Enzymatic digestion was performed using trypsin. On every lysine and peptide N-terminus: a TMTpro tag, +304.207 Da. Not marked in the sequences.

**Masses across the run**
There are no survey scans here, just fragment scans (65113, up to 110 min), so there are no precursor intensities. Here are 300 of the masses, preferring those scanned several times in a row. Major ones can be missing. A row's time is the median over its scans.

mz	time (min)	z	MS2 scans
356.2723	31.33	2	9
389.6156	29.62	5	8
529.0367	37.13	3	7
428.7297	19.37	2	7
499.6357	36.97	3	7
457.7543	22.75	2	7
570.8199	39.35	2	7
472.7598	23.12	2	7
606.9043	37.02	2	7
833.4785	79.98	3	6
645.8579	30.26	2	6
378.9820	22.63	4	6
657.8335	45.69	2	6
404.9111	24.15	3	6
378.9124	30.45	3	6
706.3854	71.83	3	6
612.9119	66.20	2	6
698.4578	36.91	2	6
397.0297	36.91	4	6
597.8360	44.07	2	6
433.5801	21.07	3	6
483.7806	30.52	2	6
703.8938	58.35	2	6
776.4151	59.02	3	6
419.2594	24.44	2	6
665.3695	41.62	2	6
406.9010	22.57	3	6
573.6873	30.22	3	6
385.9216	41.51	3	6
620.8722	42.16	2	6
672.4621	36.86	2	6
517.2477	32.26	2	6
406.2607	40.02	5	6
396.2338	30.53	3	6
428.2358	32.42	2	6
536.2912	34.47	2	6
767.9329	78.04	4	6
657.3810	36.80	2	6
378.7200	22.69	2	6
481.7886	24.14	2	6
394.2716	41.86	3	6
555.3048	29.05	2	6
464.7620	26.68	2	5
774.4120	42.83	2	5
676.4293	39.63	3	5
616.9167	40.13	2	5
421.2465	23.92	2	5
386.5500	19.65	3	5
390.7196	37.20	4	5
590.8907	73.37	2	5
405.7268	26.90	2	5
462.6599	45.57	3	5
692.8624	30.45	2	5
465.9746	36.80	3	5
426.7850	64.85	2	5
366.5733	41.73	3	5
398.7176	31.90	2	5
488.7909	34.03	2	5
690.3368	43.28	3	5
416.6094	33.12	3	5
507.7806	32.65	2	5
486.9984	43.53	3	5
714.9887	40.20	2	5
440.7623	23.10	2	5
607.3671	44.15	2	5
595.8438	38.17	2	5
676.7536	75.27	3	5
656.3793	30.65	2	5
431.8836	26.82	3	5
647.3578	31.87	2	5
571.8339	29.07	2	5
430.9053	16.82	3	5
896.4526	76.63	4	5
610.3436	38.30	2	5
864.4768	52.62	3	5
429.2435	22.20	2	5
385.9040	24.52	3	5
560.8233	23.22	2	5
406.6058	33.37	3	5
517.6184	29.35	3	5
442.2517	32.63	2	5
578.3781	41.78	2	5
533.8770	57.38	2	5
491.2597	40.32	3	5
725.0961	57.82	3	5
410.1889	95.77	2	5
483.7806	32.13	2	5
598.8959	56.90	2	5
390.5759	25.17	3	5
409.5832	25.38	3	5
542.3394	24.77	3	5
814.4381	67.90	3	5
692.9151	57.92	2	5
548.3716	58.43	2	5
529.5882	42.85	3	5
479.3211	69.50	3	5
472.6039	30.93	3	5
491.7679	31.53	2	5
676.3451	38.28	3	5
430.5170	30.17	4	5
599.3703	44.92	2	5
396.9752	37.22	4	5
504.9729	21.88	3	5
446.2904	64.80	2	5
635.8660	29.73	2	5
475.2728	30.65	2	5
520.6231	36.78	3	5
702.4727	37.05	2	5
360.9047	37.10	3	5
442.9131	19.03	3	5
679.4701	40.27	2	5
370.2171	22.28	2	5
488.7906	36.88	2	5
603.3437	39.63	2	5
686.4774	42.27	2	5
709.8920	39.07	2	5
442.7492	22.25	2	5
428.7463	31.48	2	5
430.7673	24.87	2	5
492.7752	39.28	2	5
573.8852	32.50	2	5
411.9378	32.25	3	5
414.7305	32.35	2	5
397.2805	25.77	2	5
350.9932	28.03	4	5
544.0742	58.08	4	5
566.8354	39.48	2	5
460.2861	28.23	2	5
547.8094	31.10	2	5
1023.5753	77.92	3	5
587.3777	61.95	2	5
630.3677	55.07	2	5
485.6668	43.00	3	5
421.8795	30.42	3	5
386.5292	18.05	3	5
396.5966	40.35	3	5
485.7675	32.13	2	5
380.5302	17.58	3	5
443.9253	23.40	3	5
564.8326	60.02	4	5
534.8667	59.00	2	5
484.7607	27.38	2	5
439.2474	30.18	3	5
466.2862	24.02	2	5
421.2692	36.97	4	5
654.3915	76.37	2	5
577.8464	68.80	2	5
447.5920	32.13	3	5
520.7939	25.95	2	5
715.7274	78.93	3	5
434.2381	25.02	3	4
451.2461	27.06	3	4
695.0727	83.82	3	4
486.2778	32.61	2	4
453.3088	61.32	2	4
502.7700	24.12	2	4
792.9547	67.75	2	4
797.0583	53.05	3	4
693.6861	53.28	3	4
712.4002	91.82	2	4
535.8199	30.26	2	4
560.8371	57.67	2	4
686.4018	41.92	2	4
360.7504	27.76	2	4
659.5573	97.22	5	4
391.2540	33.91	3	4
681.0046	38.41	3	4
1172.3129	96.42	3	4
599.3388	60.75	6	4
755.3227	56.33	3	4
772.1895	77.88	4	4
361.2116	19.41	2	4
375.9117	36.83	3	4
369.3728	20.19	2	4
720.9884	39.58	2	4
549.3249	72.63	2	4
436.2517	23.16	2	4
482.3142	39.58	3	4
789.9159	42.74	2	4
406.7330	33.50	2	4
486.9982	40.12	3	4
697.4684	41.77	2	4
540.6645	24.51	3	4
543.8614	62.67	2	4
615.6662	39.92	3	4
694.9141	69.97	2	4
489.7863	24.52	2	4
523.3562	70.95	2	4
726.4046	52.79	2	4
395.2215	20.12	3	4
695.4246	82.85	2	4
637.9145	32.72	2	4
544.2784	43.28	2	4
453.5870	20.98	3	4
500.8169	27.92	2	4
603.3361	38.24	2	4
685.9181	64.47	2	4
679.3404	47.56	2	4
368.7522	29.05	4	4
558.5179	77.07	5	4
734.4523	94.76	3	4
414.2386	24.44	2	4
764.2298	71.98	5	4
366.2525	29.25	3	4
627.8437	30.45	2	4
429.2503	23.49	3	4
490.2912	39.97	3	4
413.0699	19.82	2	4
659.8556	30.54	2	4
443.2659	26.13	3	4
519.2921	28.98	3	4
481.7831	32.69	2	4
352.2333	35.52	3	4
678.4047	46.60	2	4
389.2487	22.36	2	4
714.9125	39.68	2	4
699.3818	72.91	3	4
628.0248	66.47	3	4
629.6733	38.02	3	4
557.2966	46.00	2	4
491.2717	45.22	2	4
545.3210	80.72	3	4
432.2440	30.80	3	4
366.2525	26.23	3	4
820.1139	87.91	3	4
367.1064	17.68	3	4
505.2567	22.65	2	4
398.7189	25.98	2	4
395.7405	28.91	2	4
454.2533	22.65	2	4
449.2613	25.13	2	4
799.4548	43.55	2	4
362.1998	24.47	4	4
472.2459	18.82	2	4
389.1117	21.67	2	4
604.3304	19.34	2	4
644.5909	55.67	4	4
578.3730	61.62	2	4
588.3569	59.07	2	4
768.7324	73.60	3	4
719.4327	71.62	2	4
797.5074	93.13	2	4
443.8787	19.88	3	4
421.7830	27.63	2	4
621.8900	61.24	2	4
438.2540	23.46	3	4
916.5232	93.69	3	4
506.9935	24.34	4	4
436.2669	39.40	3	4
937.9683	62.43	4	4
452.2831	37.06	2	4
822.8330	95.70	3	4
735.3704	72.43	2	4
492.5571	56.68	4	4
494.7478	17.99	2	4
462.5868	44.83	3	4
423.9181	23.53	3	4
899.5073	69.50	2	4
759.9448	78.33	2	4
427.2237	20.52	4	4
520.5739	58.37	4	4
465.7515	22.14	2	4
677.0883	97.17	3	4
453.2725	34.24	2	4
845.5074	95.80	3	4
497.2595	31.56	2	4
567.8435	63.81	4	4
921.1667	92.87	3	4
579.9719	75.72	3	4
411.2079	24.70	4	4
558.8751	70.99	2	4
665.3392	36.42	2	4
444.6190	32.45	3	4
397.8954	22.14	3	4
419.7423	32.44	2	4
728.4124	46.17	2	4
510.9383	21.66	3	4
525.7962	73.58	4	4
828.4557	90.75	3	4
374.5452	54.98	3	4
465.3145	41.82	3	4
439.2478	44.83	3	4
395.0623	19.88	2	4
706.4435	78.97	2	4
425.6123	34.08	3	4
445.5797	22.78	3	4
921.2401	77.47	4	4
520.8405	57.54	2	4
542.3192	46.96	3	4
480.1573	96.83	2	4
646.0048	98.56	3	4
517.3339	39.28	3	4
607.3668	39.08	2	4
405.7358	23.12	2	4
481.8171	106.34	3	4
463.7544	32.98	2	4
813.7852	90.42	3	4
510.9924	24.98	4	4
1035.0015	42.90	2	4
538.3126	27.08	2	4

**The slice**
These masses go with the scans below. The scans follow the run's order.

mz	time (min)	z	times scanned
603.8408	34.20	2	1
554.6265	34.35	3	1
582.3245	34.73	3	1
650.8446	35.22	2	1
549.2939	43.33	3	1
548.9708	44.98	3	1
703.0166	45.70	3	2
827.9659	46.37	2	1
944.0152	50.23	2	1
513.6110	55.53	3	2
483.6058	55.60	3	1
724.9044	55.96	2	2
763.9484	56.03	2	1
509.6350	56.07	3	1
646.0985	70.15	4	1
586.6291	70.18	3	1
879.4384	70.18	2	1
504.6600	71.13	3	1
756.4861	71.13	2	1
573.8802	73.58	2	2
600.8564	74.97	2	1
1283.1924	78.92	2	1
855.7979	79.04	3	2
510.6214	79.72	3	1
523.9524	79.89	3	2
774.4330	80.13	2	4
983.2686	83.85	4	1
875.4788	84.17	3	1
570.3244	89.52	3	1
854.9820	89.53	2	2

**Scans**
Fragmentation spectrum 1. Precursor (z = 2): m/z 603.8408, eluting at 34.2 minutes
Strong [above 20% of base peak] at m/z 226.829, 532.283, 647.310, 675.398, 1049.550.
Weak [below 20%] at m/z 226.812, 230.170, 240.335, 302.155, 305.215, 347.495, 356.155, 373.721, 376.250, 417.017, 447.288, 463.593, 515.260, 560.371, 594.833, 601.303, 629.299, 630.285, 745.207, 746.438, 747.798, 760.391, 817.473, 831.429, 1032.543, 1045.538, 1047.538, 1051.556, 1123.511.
Ranked matches: {"AALN(deam)AAQSR": "99%"}
Annotation:
whole tag: 305.215
b1: 376.250
b2: 447.288
y5-NH3: 515.260
y5: 532.283
b3: 560.371
prec-H2O^2: 594.833
y6-H2O: 629.299
y6-NH3: 630.285
y6: 647.310
b4: 675.398
b5: 746.438
y7: 760.391
b6: 817.473
y8: 831.429

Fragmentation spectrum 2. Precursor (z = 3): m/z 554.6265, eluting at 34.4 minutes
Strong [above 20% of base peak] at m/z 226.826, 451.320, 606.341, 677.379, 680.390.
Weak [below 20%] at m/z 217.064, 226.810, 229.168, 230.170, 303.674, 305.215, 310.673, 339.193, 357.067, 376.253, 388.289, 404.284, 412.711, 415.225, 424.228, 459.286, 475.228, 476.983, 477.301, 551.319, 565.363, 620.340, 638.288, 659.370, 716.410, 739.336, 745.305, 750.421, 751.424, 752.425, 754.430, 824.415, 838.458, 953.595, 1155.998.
Ranked matches: {"ATEAM(ox)SADNK": "99%"}
Annotation:
whole tag: 305.215
b1: 376.253
y1: 451.320
b2-H2O: 459.286
b2: 477.301
y2: 565.363
b3: 606.341
b4-H2O: 659.370
b4: 677.379
y3: 680.390
y4: 751.424
b5: 824.415
y5: 838.458

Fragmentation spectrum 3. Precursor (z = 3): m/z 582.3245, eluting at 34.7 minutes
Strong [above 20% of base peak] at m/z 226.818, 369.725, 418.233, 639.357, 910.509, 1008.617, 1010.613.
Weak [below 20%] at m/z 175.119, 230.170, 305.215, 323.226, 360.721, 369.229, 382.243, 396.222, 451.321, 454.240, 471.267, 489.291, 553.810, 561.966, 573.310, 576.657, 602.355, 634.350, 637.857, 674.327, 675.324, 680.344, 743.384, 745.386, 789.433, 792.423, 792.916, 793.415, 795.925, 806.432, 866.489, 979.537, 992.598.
Ranked matches: {"RSATN(deam)GLTPAPQAR": "60%"}
Annotation:
y1: 175.119
whole tag: 305.215
b4^2: 360.721
b5^2: 418.233
y4-NH3: 454.240
y4: 471.267
b8^2: 553.810
prec-NH3^3: 576.657
b3-NH3: 602.355
b10^2: 637.857
y6: 639.357
y9: 910.509

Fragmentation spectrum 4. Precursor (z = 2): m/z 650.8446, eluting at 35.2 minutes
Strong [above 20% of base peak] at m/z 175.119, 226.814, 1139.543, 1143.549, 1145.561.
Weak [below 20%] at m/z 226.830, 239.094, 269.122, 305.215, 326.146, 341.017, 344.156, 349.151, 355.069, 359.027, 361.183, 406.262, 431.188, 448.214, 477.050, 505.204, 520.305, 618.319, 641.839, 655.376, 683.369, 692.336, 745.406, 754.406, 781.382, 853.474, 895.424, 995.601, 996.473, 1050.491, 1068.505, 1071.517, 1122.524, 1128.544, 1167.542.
Ranked matches: {"TNYAVSGER": "99%"}
Annotation:
y1: 175.119
whole tag: 305.215
y3-NH3: 344.156
int(NYA): 349.151
y3: 361.183
b1: 406.262
y4-NH3: 431.188
y4: 448.214
b2: 520.305
y6: 618.319
prec-H2O^2: 641.839
a3: 655.376
b3: 683.369
b4: 754.406
y7: 781.382
b5: 853.474
y8: 895.424

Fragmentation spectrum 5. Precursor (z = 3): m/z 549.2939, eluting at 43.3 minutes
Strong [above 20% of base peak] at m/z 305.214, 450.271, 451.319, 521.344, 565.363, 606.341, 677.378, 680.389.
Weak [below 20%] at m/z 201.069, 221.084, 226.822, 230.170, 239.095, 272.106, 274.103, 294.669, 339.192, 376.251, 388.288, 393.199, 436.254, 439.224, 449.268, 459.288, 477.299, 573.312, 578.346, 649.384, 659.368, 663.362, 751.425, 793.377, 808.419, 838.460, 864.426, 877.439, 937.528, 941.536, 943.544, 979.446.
Relative to scan 2, the neutral mass is about 16.00 Da lighter. Recurring here: that scan's b2, b3, b4, y1, y2, y3, y4 and y5. Shifted by that mass: that scan's b5 to 808.419.
Ranked matches: {"ATEAMSADNK": "99%"}
Annotation:
int(SAD): 274.103
whole tag: 305.214
b1: 376.251
y1: 451.319
b2-H2O: 459.288
b2: 477.299
y2: 565.363
a3: 578.346
b3: 606.341
a4: 649.384
b4-H2O: 659.368
y3-NH3: 663.362
b4: 677.378
y3: 680.389
y4: 751.425
b5: 808.419
y5: 838.460
b6-H2O: 877.439

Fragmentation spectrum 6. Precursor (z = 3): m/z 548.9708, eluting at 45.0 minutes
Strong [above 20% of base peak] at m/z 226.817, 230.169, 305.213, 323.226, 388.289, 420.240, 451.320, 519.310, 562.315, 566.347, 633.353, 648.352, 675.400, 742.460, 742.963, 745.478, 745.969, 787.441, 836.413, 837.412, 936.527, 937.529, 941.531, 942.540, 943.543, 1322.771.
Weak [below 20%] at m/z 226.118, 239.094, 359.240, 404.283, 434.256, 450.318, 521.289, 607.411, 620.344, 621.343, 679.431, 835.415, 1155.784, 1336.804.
Ranked matches: {"VDNPQSNQVALR": "90%"}
Annotation:
whole tag: 305.213
y3: 359.240
b1: 404.283
b2: 519.310
b3: 633.353
y7: 787.441

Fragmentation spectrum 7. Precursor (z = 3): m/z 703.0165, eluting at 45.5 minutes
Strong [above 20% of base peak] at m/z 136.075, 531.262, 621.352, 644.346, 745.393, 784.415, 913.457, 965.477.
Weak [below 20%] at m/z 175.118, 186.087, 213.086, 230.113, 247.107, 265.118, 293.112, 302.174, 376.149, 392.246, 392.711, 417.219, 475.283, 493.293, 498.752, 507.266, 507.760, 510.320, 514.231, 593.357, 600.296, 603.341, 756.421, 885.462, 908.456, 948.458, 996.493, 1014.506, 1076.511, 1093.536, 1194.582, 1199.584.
Ranked matches: {"STQYETQGYTINNAGR": "99%"}
Annotation:
imm(Y): 136.075
y1: 175.118
int(QG): 186.087
int(TQ): 230.113
int(YT-H2O): 247.107
int(YT): 265.118
int(YE): 293.112
b1: 392.246
y4: 417.219
b2-H2O: 475.283
b2: 493.293
y5-NH3: 514.231
y5: 531.262
a3: 593.357
b3-H2O: 603.341
b3: 621.352
y6: 644.346
y7: 745.393
a4: 756.421
b4: 784.415
a5: 885.462
y8: 908.456
b5: 913.457
y9-NH3: 948.458
y9: 965.477
b6-H2O: 996.493
b6: 1014.506
y10-NH3: 1076.511
y10: 1093.536
y11: 1194.582
b8: 1199.584

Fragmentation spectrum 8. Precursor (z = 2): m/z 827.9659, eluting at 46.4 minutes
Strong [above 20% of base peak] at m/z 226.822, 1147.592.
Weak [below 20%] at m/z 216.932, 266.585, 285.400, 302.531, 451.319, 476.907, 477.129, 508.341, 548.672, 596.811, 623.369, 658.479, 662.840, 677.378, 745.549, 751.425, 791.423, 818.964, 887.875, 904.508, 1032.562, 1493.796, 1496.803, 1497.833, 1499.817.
Ranked matches: {"GSVENIQDGK": "99%"}
Annotation:
y1: 451.319
y2: 508.341
y3: 623.369
b4: 677.378
y4: 751.425
b5: 791.423
prec-H2O^2: 818.964
b6: 904.508
b7: 1032.562
b8: 1147.592

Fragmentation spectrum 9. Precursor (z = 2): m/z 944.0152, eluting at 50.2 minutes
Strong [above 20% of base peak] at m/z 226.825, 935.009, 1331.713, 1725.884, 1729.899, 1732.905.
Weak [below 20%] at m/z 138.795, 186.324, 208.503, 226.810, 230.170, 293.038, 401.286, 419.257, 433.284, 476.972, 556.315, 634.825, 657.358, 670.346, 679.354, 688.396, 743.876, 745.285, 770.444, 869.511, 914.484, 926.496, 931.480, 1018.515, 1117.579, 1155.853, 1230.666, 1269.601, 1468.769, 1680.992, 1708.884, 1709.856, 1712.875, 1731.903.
Ranked matches: {"NHTIVSNESAEIIR": "99%"}
Annotation:
y3: 401.286
b1: 419.257
b2: 556.315
b9-H2O^2: 634.825
b3: 657.358
b10-H2O^2: 670.346
b10^2: 679.354
y6: 688.396
b11^2: 743.876
b4: 770.444
b5: 869.511
y8: 931.480
prec-H2O^2: 935.009
y9: 1018.515
y10: 1117.579
y11: 1230.666
y12: 1331.713
y13: 1468.769

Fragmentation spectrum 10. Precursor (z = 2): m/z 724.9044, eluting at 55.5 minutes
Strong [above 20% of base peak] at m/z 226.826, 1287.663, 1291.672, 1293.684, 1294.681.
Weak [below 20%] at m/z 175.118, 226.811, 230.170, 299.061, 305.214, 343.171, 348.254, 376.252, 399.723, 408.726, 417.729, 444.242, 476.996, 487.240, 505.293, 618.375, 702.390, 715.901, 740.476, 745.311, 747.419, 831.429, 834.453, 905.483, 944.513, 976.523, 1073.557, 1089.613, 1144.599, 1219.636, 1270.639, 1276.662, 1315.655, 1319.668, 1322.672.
Ranked matches: {"AELESAALNAR": "99%"}
Annotation:
y1: 175.118
whole tag: 305.214
y3-NH3: 343.171
a1: 348.254
b1: 376.252
b2: 505.293
b3: 618.375
y7: 702.390
prec-H2O^2: 715.901
b4: 747.419
y8: 831.429
b5: 834.453
b6: 905.483
y9: 944.513
b7: 976.523
y10: 1073.557
b8: 1089.613

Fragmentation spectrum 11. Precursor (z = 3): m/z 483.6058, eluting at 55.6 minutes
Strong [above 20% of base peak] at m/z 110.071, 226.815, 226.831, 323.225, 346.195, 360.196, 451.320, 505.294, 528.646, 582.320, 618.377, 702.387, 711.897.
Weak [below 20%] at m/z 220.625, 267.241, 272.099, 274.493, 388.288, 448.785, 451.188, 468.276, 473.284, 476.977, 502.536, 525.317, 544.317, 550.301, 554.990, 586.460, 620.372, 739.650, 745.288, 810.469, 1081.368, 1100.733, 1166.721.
The same neutral mass as scan 10, at another charge and at about the same time. Recurring here: scan 10's b2, b3 and y7.
Ranked matches: {"AELESAALNAR": "99%"}
Annotation:
y3: 360.196
y4: 473.284
b2: 505.294
y5: 544.317
b3: 618.377
y7: 702.387

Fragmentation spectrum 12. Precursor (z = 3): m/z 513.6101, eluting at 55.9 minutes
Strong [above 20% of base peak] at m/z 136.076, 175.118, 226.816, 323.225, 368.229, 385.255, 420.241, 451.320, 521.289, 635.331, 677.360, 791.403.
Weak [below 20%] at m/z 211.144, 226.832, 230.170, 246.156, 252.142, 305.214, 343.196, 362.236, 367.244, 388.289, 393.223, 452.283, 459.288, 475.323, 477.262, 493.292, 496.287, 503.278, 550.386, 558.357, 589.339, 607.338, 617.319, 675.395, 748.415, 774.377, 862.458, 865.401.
Ranked matches: {"DTNLNYEPLR": "99%"}
Annotation:
imm(Y): 136.076
y1: 175.118
int(PL): 211.144
whole tag: 305.214
y3-H2O: 367.244
y3-NH3: 368.229
y3: 385.255
b1: 420.241
a2: 493.292
y4-H2O: 496.287
b2-H2O: 503.278
b2: 521.289
a3: 607.338
b3-H2O: 617.319
b3: 635.331
y5: 677.360
b4: 748.415
y6-NH3: 774.377
y6: 791.403
b5: 862.458

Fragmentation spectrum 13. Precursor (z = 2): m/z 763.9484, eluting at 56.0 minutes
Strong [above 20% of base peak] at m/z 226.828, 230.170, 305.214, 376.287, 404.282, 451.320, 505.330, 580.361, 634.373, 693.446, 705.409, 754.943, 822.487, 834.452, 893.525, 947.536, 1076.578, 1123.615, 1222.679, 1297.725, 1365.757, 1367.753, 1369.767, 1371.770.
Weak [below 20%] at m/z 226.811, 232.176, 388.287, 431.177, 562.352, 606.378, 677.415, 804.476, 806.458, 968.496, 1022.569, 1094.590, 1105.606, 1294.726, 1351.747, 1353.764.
Ranked matches: {"VTEAELEK": "99%"}
Annotation:
whole tag: 305.214
a1: 376.287
b1: 404.282
int(TEAE): 431.177
y1: 451.320
b2: 505.330
y2-H2O: 562.352
y2: 580.361
a3: 606.378
b3: 634.373
a4: 677.415
y3: 693.446
b4: 705.409
prec-H2O^2: 754.943
y4-H2O: 804.476
a5: 806.458
y4: 822.487
b5: 834.452
y5: 893.525
b6: 947.536
y6: 1022.569
b7: 1076.578
y7-H2O: 1105.606
y7: 1123.615

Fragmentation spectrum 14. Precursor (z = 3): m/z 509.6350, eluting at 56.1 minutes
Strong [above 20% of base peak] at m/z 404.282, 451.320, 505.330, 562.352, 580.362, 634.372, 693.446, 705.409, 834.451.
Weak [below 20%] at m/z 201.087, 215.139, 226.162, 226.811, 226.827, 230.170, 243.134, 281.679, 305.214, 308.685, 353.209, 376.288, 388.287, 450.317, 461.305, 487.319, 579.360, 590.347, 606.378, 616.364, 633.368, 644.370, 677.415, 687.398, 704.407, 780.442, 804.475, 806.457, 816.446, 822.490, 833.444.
The same neutral mass as scan 13, at another charge and at about the same time. Shared peaks include that scan's b2, b3, b4, b5, y1, y2, y3 and y4.
Ranked matches: {"VTEAELEK": "99%"}
Annotation:
int(EA): 201.087
int(EL-CO): 215.139
y1^2: 226.162
int(EL): 243.134
y2-H2O^2: 281.679
whole tag: 305.214
a1: 376.288
b1: 404.282
y1: 451.320
b2-H2O: 487.319
b2: 505.330
y2-H2O: 562.352
y2: 580.362
a3: 606.378
b3-H2O: 616.364
b3: 634.372
a4: 677.415
b4-H2O: 687.398
y3: 693.446
b4: 705.409
y4-H2O: 804.475
a5: 806.457
b5-H2O: 816.446
y4: 822.490
b5: 834.451

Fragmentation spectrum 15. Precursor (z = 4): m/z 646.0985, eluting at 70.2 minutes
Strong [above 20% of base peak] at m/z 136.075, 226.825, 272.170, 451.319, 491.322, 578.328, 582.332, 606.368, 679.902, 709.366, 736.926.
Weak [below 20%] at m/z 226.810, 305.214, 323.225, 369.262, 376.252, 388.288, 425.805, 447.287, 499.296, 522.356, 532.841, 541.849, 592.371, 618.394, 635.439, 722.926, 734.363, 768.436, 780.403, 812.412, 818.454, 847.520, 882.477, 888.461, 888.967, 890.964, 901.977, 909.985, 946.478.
Ranked matches: {"KLMTEFNYNSVM(ox)QVPR": "99%"}
Annotation:
imm(Y): 136.075
y2: 272.170
whole tag: 305.214
b1^2: 369.262
b2^2: 425.805
b3^2: 491.322
y4: 499.296
b4-H2O^2: 532.841
b4^2: 541.849
y5-CH4SO: 582.332
b5^2: 606.368
b6^2: 679.902
b7^2: 736.926
y7-CH4SO: 768.436
b8^2: 818.454
y8-CH4SO: 882.477
b10-H2O^2: 909.985
y8: 946.478

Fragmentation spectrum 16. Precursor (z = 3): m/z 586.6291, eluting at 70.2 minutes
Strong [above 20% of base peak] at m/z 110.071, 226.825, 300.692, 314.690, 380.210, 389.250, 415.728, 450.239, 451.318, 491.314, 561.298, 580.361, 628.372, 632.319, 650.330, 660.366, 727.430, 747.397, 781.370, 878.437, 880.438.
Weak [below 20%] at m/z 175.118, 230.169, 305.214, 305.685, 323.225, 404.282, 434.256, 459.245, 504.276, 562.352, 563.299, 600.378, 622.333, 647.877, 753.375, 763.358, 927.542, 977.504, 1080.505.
Ranked matches: {"EESMVMSVGDTLR": "99%"}
Annotation:
y1: 175.118
whole tag: 305.214
y3: 389.250
b1: 434.256
y4: 504.276
y5: 561.298
b2: 563.299
a3: 622.333
b3-H2O: 632.319
b3: 650.330
y6: 660.366
y7: 747.397
a4: 753.375
b4-H2O: 763.358
b4: 781.370
y8: 878.437
b5: 880.438
y9: 977.504
b7-H2O: 1080.505

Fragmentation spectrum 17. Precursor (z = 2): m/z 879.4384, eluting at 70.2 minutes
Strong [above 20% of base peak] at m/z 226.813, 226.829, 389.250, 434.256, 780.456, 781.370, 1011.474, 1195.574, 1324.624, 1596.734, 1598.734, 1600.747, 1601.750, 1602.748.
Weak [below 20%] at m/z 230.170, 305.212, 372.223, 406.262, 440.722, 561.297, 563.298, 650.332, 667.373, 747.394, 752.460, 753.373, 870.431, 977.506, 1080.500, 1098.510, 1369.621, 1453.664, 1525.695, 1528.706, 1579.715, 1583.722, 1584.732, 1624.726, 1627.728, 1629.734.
Same neutral mass as scan 16, at another charge and at about the same time. Shared peaks include that scan's b1, b2, b3, b4, y3, y5, y7 and y9.
Ranked matches: {"EESMVMSVGDTLR": "99%"}
Annotation:
whole tag: 305.212
y3-NH3: 372.223
y3: 389.250
a1: 406.262
b1: 434.256
y5: 561.297
b2: 563.298
b3: 650.332
y7: 747.394
a4: 753.373
b4: 781.370
prec-H2O^2: 870.431
y9: 977.506
b6: 1011.474
b7-H2O: 1080.500
b7: 1098.510
y11: 1195.574
y12: 1324.624
b10: 1369.621

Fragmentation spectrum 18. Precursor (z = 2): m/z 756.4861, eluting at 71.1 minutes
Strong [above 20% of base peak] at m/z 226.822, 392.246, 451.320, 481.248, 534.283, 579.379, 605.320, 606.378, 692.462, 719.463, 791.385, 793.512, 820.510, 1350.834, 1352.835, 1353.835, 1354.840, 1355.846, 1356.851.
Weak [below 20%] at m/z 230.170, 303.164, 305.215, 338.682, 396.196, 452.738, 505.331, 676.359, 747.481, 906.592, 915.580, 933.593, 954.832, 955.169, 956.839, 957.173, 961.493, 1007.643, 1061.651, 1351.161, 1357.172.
Ranked matches: {"SLTLTLQK": "99%"}
Annotation:
whole tag: 305.215
b1: 392.246
y1: 451.320
b2: 505.331
y2: 579.379
b3: 606.378
y3: 692.462
b4: 719.463
prec-H2O^2: 747.481
y4: 793.512
b5: 820.510
y5: 906.592
b6-H2O: 915.580
b6: 933.593
y6: 1007.643
b7: 1061.651
Further peaks fit a co-eluting peptide: NDAADLGAAGGM(ox)GGMGGMGGM(ox)M [z=3] - b2 534.283, b3 605.320, b4 676.359, b5 791.385, b7 961.493

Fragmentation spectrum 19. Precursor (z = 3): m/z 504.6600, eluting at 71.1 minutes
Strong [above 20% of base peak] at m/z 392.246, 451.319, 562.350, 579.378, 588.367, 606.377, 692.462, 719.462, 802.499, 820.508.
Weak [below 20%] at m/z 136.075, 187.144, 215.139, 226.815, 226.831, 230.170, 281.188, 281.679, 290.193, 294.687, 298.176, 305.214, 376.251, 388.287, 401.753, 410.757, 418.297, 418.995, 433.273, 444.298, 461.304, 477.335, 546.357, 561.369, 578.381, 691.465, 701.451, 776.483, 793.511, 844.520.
Same neutral mass as scan 18, at another charge and at about the same time. Recurring here: scan 18's b1, b3, b4, b5, y1, y2, y3 and y4.
Ranked matches: {"SLTLTLQK": "99%"}
Annotation:
int(LT-CO): 187.144
int(LT): 215.139
y2-NH3^2: 281.679
y2^2: 290.193
whole tag: 305.214
b1: 392.246
y1: 451.319
a2: 477.335
y2-H2O: 561.369
y2-NH3: 562.350
a3: 578.381
y2: 579.378
b3-H2O: 588.367
b3: 606.377
a4: 691.465
y3: 692.462
b4-H2O: 701.451
b4: 719.462
y4-NH3: 776.483
y4: 793.511
b5-H2O: 802.499
b5: 820.508

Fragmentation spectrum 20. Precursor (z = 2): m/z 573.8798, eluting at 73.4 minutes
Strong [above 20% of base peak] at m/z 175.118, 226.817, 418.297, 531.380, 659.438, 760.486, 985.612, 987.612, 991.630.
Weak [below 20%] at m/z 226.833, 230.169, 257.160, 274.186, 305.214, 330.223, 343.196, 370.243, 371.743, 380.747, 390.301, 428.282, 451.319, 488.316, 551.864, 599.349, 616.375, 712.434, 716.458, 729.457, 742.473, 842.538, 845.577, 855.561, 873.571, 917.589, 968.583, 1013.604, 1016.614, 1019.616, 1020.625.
Ranked matches: {"LIQTLVR": "99%"}
Annotation:
y1: 175.118
y2-NH3: 257.160
y2: 274.186
whole tag: 305.214
int(IQT): 343.196
y3-NH3: 370.243
a1: 390.301
b1: 418.297
y4: 488.316
b2: 531.380
y5-NH3: 599.349
y5: 616.375
b3: 659.438
y6-NH3: 712.434
y6: 729.457
b4-H2O: 742.473
b4: 760.486
a5: 845.577
b5-H2O: 855.561
b5: 873.571

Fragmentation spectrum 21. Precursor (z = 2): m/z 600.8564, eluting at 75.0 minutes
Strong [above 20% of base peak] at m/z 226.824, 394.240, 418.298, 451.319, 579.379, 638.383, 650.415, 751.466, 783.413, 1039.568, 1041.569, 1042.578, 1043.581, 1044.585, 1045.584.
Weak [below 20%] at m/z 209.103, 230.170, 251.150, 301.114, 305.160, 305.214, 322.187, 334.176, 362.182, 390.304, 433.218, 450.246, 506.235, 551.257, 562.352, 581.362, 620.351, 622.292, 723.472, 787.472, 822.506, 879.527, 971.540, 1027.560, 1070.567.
Ranked matches: {"IYGLAGFR": "99%"}
Annotation:
y2-NH3: 305.160
whole tag: 305.214
y2: 322.187
int(YGL): 334.176
y3-NH3: 362.182
a1: 390.304
b1: 418.298
y4-NH3: 433.218
y4: 450.246
b2: 581.362
y6: 620.351
b3: 638.383
a4: 723.472
b4: 751.466
y7: 783.413
b5: 822.506
b6: 879.527

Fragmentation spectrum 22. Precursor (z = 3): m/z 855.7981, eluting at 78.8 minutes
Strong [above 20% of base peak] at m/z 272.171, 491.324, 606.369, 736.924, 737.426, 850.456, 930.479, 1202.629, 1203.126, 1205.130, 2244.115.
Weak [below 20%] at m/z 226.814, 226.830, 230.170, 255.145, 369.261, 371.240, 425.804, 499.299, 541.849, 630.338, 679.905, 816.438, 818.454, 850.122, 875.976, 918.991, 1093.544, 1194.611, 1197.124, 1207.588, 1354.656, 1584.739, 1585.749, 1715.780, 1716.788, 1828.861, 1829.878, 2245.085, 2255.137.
Compared with scan 15, the neutral mass is about 15.99 Da lighter. Shared peaks include scan 15's b3^2, b4^2, b5^2, b6^2, b7^2, b8^2, y2 and y4. Shifted by that mass: scan 15's y8 to 930.479.
Ranked matches: {"KLMTEFNYNSVMQVPR": "99%"}
Annotation:
y2-NH3: 255.145
y2: 272.171
b1^2: 369.261
y3: 371.240
b2^2: 425.804
b3^2: 491.324
y4: 499.299
b4^2: 541.849
b5^2: 606.369
y5: 630.338
b6^2: 679.905
b7^2: 736.924
b7^2 M+1: 737.426
y7: 816.438
b8^2: 818.454
prec-NH3^3: 850.122
prec-NH3^3 M+1: 850.456
b10^2: 918.991
y8: 930.479
y9: 1093.544
y10: 1207.588
y11: 1354.656
y13: 1584.739
y13 M+1: 1585.749
y14: 1715.780
y14 M+1: 1716.788
y15: 1828.861
y15 M+1: 1829.878

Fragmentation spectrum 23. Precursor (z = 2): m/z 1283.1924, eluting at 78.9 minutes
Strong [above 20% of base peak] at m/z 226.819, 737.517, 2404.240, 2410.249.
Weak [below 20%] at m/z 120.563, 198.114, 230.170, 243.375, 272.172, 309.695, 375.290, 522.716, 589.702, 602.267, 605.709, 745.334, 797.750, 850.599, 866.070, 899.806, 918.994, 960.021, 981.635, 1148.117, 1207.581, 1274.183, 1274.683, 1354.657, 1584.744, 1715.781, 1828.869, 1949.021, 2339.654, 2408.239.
Same neutral mass as scan 22, at another charge and at about the same time. Shared peaks include scan 22's b10^2, y2, y10, y11, y13, y14 and y15.
Ranked matches: {"KLMTEFNYNSVMQVPR": "90%"}
Annotation:
y2: 272.172
b1: 737.517
b2: 850.599
b10^2: 918.994
b11-NH3^2: 960.021
b3: 981.635
y10: 1207.581
prec-H2O^2: 1274.183
prec-NH3^2: 1274.683
y11: 1354.657
y13: 1584.744
y14: 1715.781
y15: 1828.869

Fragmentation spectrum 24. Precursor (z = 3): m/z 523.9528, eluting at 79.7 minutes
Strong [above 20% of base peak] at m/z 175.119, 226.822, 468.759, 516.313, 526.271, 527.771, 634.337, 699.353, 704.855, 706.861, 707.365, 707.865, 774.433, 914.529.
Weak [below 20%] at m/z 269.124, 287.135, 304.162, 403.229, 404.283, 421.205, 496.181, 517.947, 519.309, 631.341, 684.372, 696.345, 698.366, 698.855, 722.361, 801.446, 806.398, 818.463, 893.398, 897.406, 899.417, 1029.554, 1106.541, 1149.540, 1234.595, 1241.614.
Ranked matches: {"VDDLAVDLVER, carrying a sodium ion in place of a proton (+21.982 Da) at an undetermined site": "90%"}
Annotation:
y1: 175.119
y2-NH3: 287.135
y2: 304.162
y3: 403.229
b1: 404.283
int(LAVD(na)): 421.205
y8^2: 468.759
y4: 516.313
prec-H2O^3: 517.947
b2: 519.309
y9^2: 526.271
b3: 634.337
y7-NH3: 806.398
b5: 818.463
y10-NH3: 1149.540

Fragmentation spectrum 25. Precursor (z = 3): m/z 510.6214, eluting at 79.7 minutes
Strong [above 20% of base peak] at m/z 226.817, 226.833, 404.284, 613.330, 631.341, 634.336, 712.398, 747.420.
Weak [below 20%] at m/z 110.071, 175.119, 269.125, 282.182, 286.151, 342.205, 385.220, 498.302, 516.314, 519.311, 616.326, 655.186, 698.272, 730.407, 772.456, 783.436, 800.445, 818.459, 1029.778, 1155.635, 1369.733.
Ranked matches: no confident match

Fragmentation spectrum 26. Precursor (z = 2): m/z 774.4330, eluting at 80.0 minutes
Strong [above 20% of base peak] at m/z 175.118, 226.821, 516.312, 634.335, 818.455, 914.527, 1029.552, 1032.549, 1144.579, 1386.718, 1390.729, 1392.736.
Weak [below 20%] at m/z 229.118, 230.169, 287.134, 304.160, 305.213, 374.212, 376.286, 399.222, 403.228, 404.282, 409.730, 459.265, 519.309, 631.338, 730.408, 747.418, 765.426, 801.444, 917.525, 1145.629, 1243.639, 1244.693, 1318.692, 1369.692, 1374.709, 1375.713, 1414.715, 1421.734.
Relative to scan 24, the neutral mass is about 21.99 Da lighter. Shared peaks include that scan's b1, b2, b3, b5, y1, y2, y3 and y4.
Ranked matches: {"VDDLAVDLVER": "99%"}
Annotation:
y1: 175.118
int(DL): 229.118
y2-NH3: 287.134
y2: 304.160
whole tag: 305.213
a1: 376.286
int(DLAV): 399.222
y3: 403.228
b1: 404.282
y4: 516.312
b2: 519.309
y5: 631.338
b3: 634.335
y6: 730.408
b4: 747.418
prec-H2O^2: 765.426
y7: 801.444
b5: 818.455
y8: 914.527
b6: 917.525
y9: 1029.552
b7: 1032.549
y10: 1144.579
b8: 1145.629
b9: 1244.693

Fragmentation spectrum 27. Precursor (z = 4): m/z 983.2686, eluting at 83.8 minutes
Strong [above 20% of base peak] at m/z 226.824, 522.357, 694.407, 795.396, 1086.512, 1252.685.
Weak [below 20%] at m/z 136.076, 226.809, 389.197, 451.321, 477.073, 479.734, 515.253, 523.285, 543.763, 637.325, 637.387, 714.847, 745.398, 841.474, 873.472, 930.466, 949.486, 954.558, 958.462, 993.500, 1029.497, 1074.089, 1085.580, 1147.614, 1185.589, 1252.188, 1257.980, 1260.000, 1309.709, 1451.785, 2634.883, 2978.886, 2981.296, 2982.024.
Ranked matches: {"SMNTGYAGVQNPLFFKENTHMLFGDAK": "99%"}
Annotation:
imm(Y): 136.076
y1: 451.321
y2: 522.357
b2: 523.285
b3: 637.325
y3: 637.387
y4: 694.407
b5: 795.396
y5: 841.474
a6: 930.466
y6: 954.558
b6: 958.462
b7: 1029.497
b8: 1086.512
b9: 1185.589
y16^2: 1252.188
y16^2 M+1: 1252.685

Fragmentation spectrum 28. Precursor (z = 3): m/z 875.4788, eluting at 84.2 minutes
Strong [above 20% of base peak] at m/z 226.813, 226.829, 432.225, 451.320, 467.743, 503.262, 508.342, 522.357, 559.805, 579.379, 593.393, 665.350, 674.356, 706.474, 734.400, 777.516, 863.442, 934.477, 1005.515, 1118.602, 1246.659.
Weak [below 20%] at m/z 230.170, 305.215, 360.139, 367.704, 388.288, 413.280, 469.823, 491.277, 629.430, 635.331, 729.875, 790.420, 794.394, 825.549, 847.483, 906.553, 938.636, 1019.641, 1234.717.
Ranked matches: {"ADGSVEAALQTEELEAIAAK": "99%"}
Annotation:
whole tag: 305.215
int(TEE): 360.139
y1: 451.320
b2: 491.277
y2: 522.357
y3: 593.393
b4: 635.331
y4: 706.474
b5: 734.400
y5: 777.516
b6: 863.442
y6: 906.553
b7: 934.477
b8: 1005.515
y7: 1019.641
b9: 1118.602
b10: 1246.659

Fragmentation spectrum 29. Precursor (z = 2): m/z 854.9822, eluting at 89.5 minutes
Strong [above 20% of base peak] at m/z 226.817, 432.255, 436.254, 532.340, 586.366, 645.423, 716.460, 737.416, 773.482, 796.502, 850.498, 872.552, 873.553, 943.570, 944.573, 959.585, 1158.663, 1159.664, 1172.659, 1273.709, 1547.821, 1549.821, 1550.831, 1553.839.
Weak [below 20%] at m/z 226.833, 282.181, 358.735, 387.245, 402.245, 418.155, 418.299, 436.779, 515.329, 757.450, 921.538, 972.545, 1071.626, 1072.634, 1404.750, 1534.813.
Ranked matches: {"MTSLLAQIDSLGR": "99%"}
Annotation:
y4: 432.255
b1: 436.254
b4: 737.416
b5: 850.498
b6: 921.538
y9: 972.545
y11: 1172.659
y12: 1273.709
Further peaks fit a co-eluting peptide: LNLAGVSGSADLSQFPIALVQR [z=3] - y3 402.245, y4 515.329, b2 532.340, y5 586.366, b3 645.423, b4 716.460, b5 773.482, y7 796.502, b6 872.552, y8 943.570, b7 959.585, y9 1071.626, y10 1158.663

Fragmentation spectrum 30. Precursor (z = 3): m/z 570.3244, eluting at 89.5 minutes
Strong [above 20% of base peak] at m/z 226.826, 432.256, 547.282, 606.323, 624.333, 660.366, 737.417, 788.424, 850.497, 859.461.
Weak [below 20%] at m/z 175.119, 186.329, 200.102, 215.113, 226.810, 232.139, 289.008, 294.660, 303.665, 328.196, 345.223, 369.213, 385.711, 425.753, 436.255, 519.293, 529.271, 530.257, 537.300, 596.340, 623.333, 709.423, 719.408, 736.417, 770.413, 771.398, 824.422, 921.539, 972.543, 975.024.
The same neutral mass as scan 29, in a different charge state and at about the same time. Recurring here: that scan's b1, b4, b5, b6, y4 and y9.
Ranked matches: {"MTSLLAQIDSLGR": "99%"}
Annotation:
y1: 175.119
int(AQ): 200.102
y2-NH3: 215.113
y2: 232.139
y3-NH3: 328.196
y3: 345.223
y7-H2O^2: 385.711
y4: 432.256
b1: 436.255
b2-H2O: 519.293
y5-H2O: 529.271
y5-NH3: 530.257
b2: 537.300
y5: 547.282
a3: 596.340
b3-H2O: 606.323
b3: 624.333
y6: 660.366
a4: 709.423
b4-H2O: 719.408
b4: 737.417
y7-H2O: 770.413
y7-NH3: 771.398
y7: 788.424
b5: 850.497
y8: 859.461
b6: 921.539
y9: 972.543

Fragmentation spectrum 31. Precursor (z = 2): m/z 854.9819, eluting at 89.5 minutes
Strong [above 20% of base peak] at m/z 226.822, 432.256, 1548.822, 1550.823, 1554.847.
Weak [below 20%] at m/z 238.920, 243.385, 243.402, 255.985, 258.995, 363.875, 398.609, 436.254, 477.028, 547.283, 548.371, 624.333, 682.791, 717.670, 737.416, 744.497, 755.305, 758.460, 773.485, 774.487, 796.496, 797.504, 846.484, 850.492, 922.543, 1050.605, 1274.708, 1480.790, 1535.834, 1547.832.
The same precursor as scan 29 and at about the same time. Shared peaks include scan 29's b1, b4 and y4.
Ranked matches: {"MTSLLAQIDSLGR": "99%"}
Annotation:
y4: 432.256
b1: 436.254
y5: 547.283
b3: 624.333
b4: 737.416

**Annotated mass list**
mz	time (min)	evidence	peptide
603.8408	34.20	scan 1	AALN(deam)AAQSR
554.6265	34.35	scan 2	ATEAM(ox)SADNK
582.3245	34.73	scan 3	RSATN(deam)GLTPAPQAR (uncertain)
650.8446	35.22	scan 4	TNYAVSGER
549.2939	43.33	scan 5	ATEAMSADNK
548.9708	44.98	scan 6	VDNPQSNQVALR
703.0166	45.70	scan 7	STQYETQGYTINNAGR
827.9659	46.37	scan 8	GSVENIQDGK
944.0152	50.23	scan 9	NHTIVSNESAEIIR
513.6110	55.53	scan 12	DTNLNYEPLR
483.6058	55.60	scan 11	AELESAALNAR
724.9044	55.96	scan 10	AELESAALNAR
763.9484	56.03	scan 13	VTEAELEK
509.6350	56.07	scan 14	VTEAELEK
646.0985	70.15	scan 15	KLMTEFNYNSVM(ox)QVPR
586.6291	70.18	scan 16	EESMVMSVGDTLR
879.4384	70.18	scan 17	EESMVMSVGDTLR
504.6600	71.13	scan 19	SLTLTLQK
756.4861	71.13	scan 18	SLTLTLQK
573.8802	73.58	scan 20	LIQTLVR
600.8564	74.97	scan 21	IYGLAGFR
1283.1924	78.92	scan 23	KLMTEFNYNSVMQVPR
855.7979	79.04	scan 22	KLMTEFNYNSVMQVPR
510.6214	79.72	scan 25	unknown
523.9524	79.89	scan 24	VDDLAVDLVER plus a sodium ion in place of a proton (+21.982 Da), site not determined
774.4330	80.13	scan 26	VDDLAVDLVER
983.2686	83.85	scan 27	SMNTGYAGVQNPLFFKENTHMLFGDAK
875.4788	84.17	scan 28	ADGSVEAALQTEELEAIAAK
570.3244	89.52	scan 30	MTSLLAQIDSLGR
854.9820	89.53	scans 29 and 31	MTSLLAQIDSLGR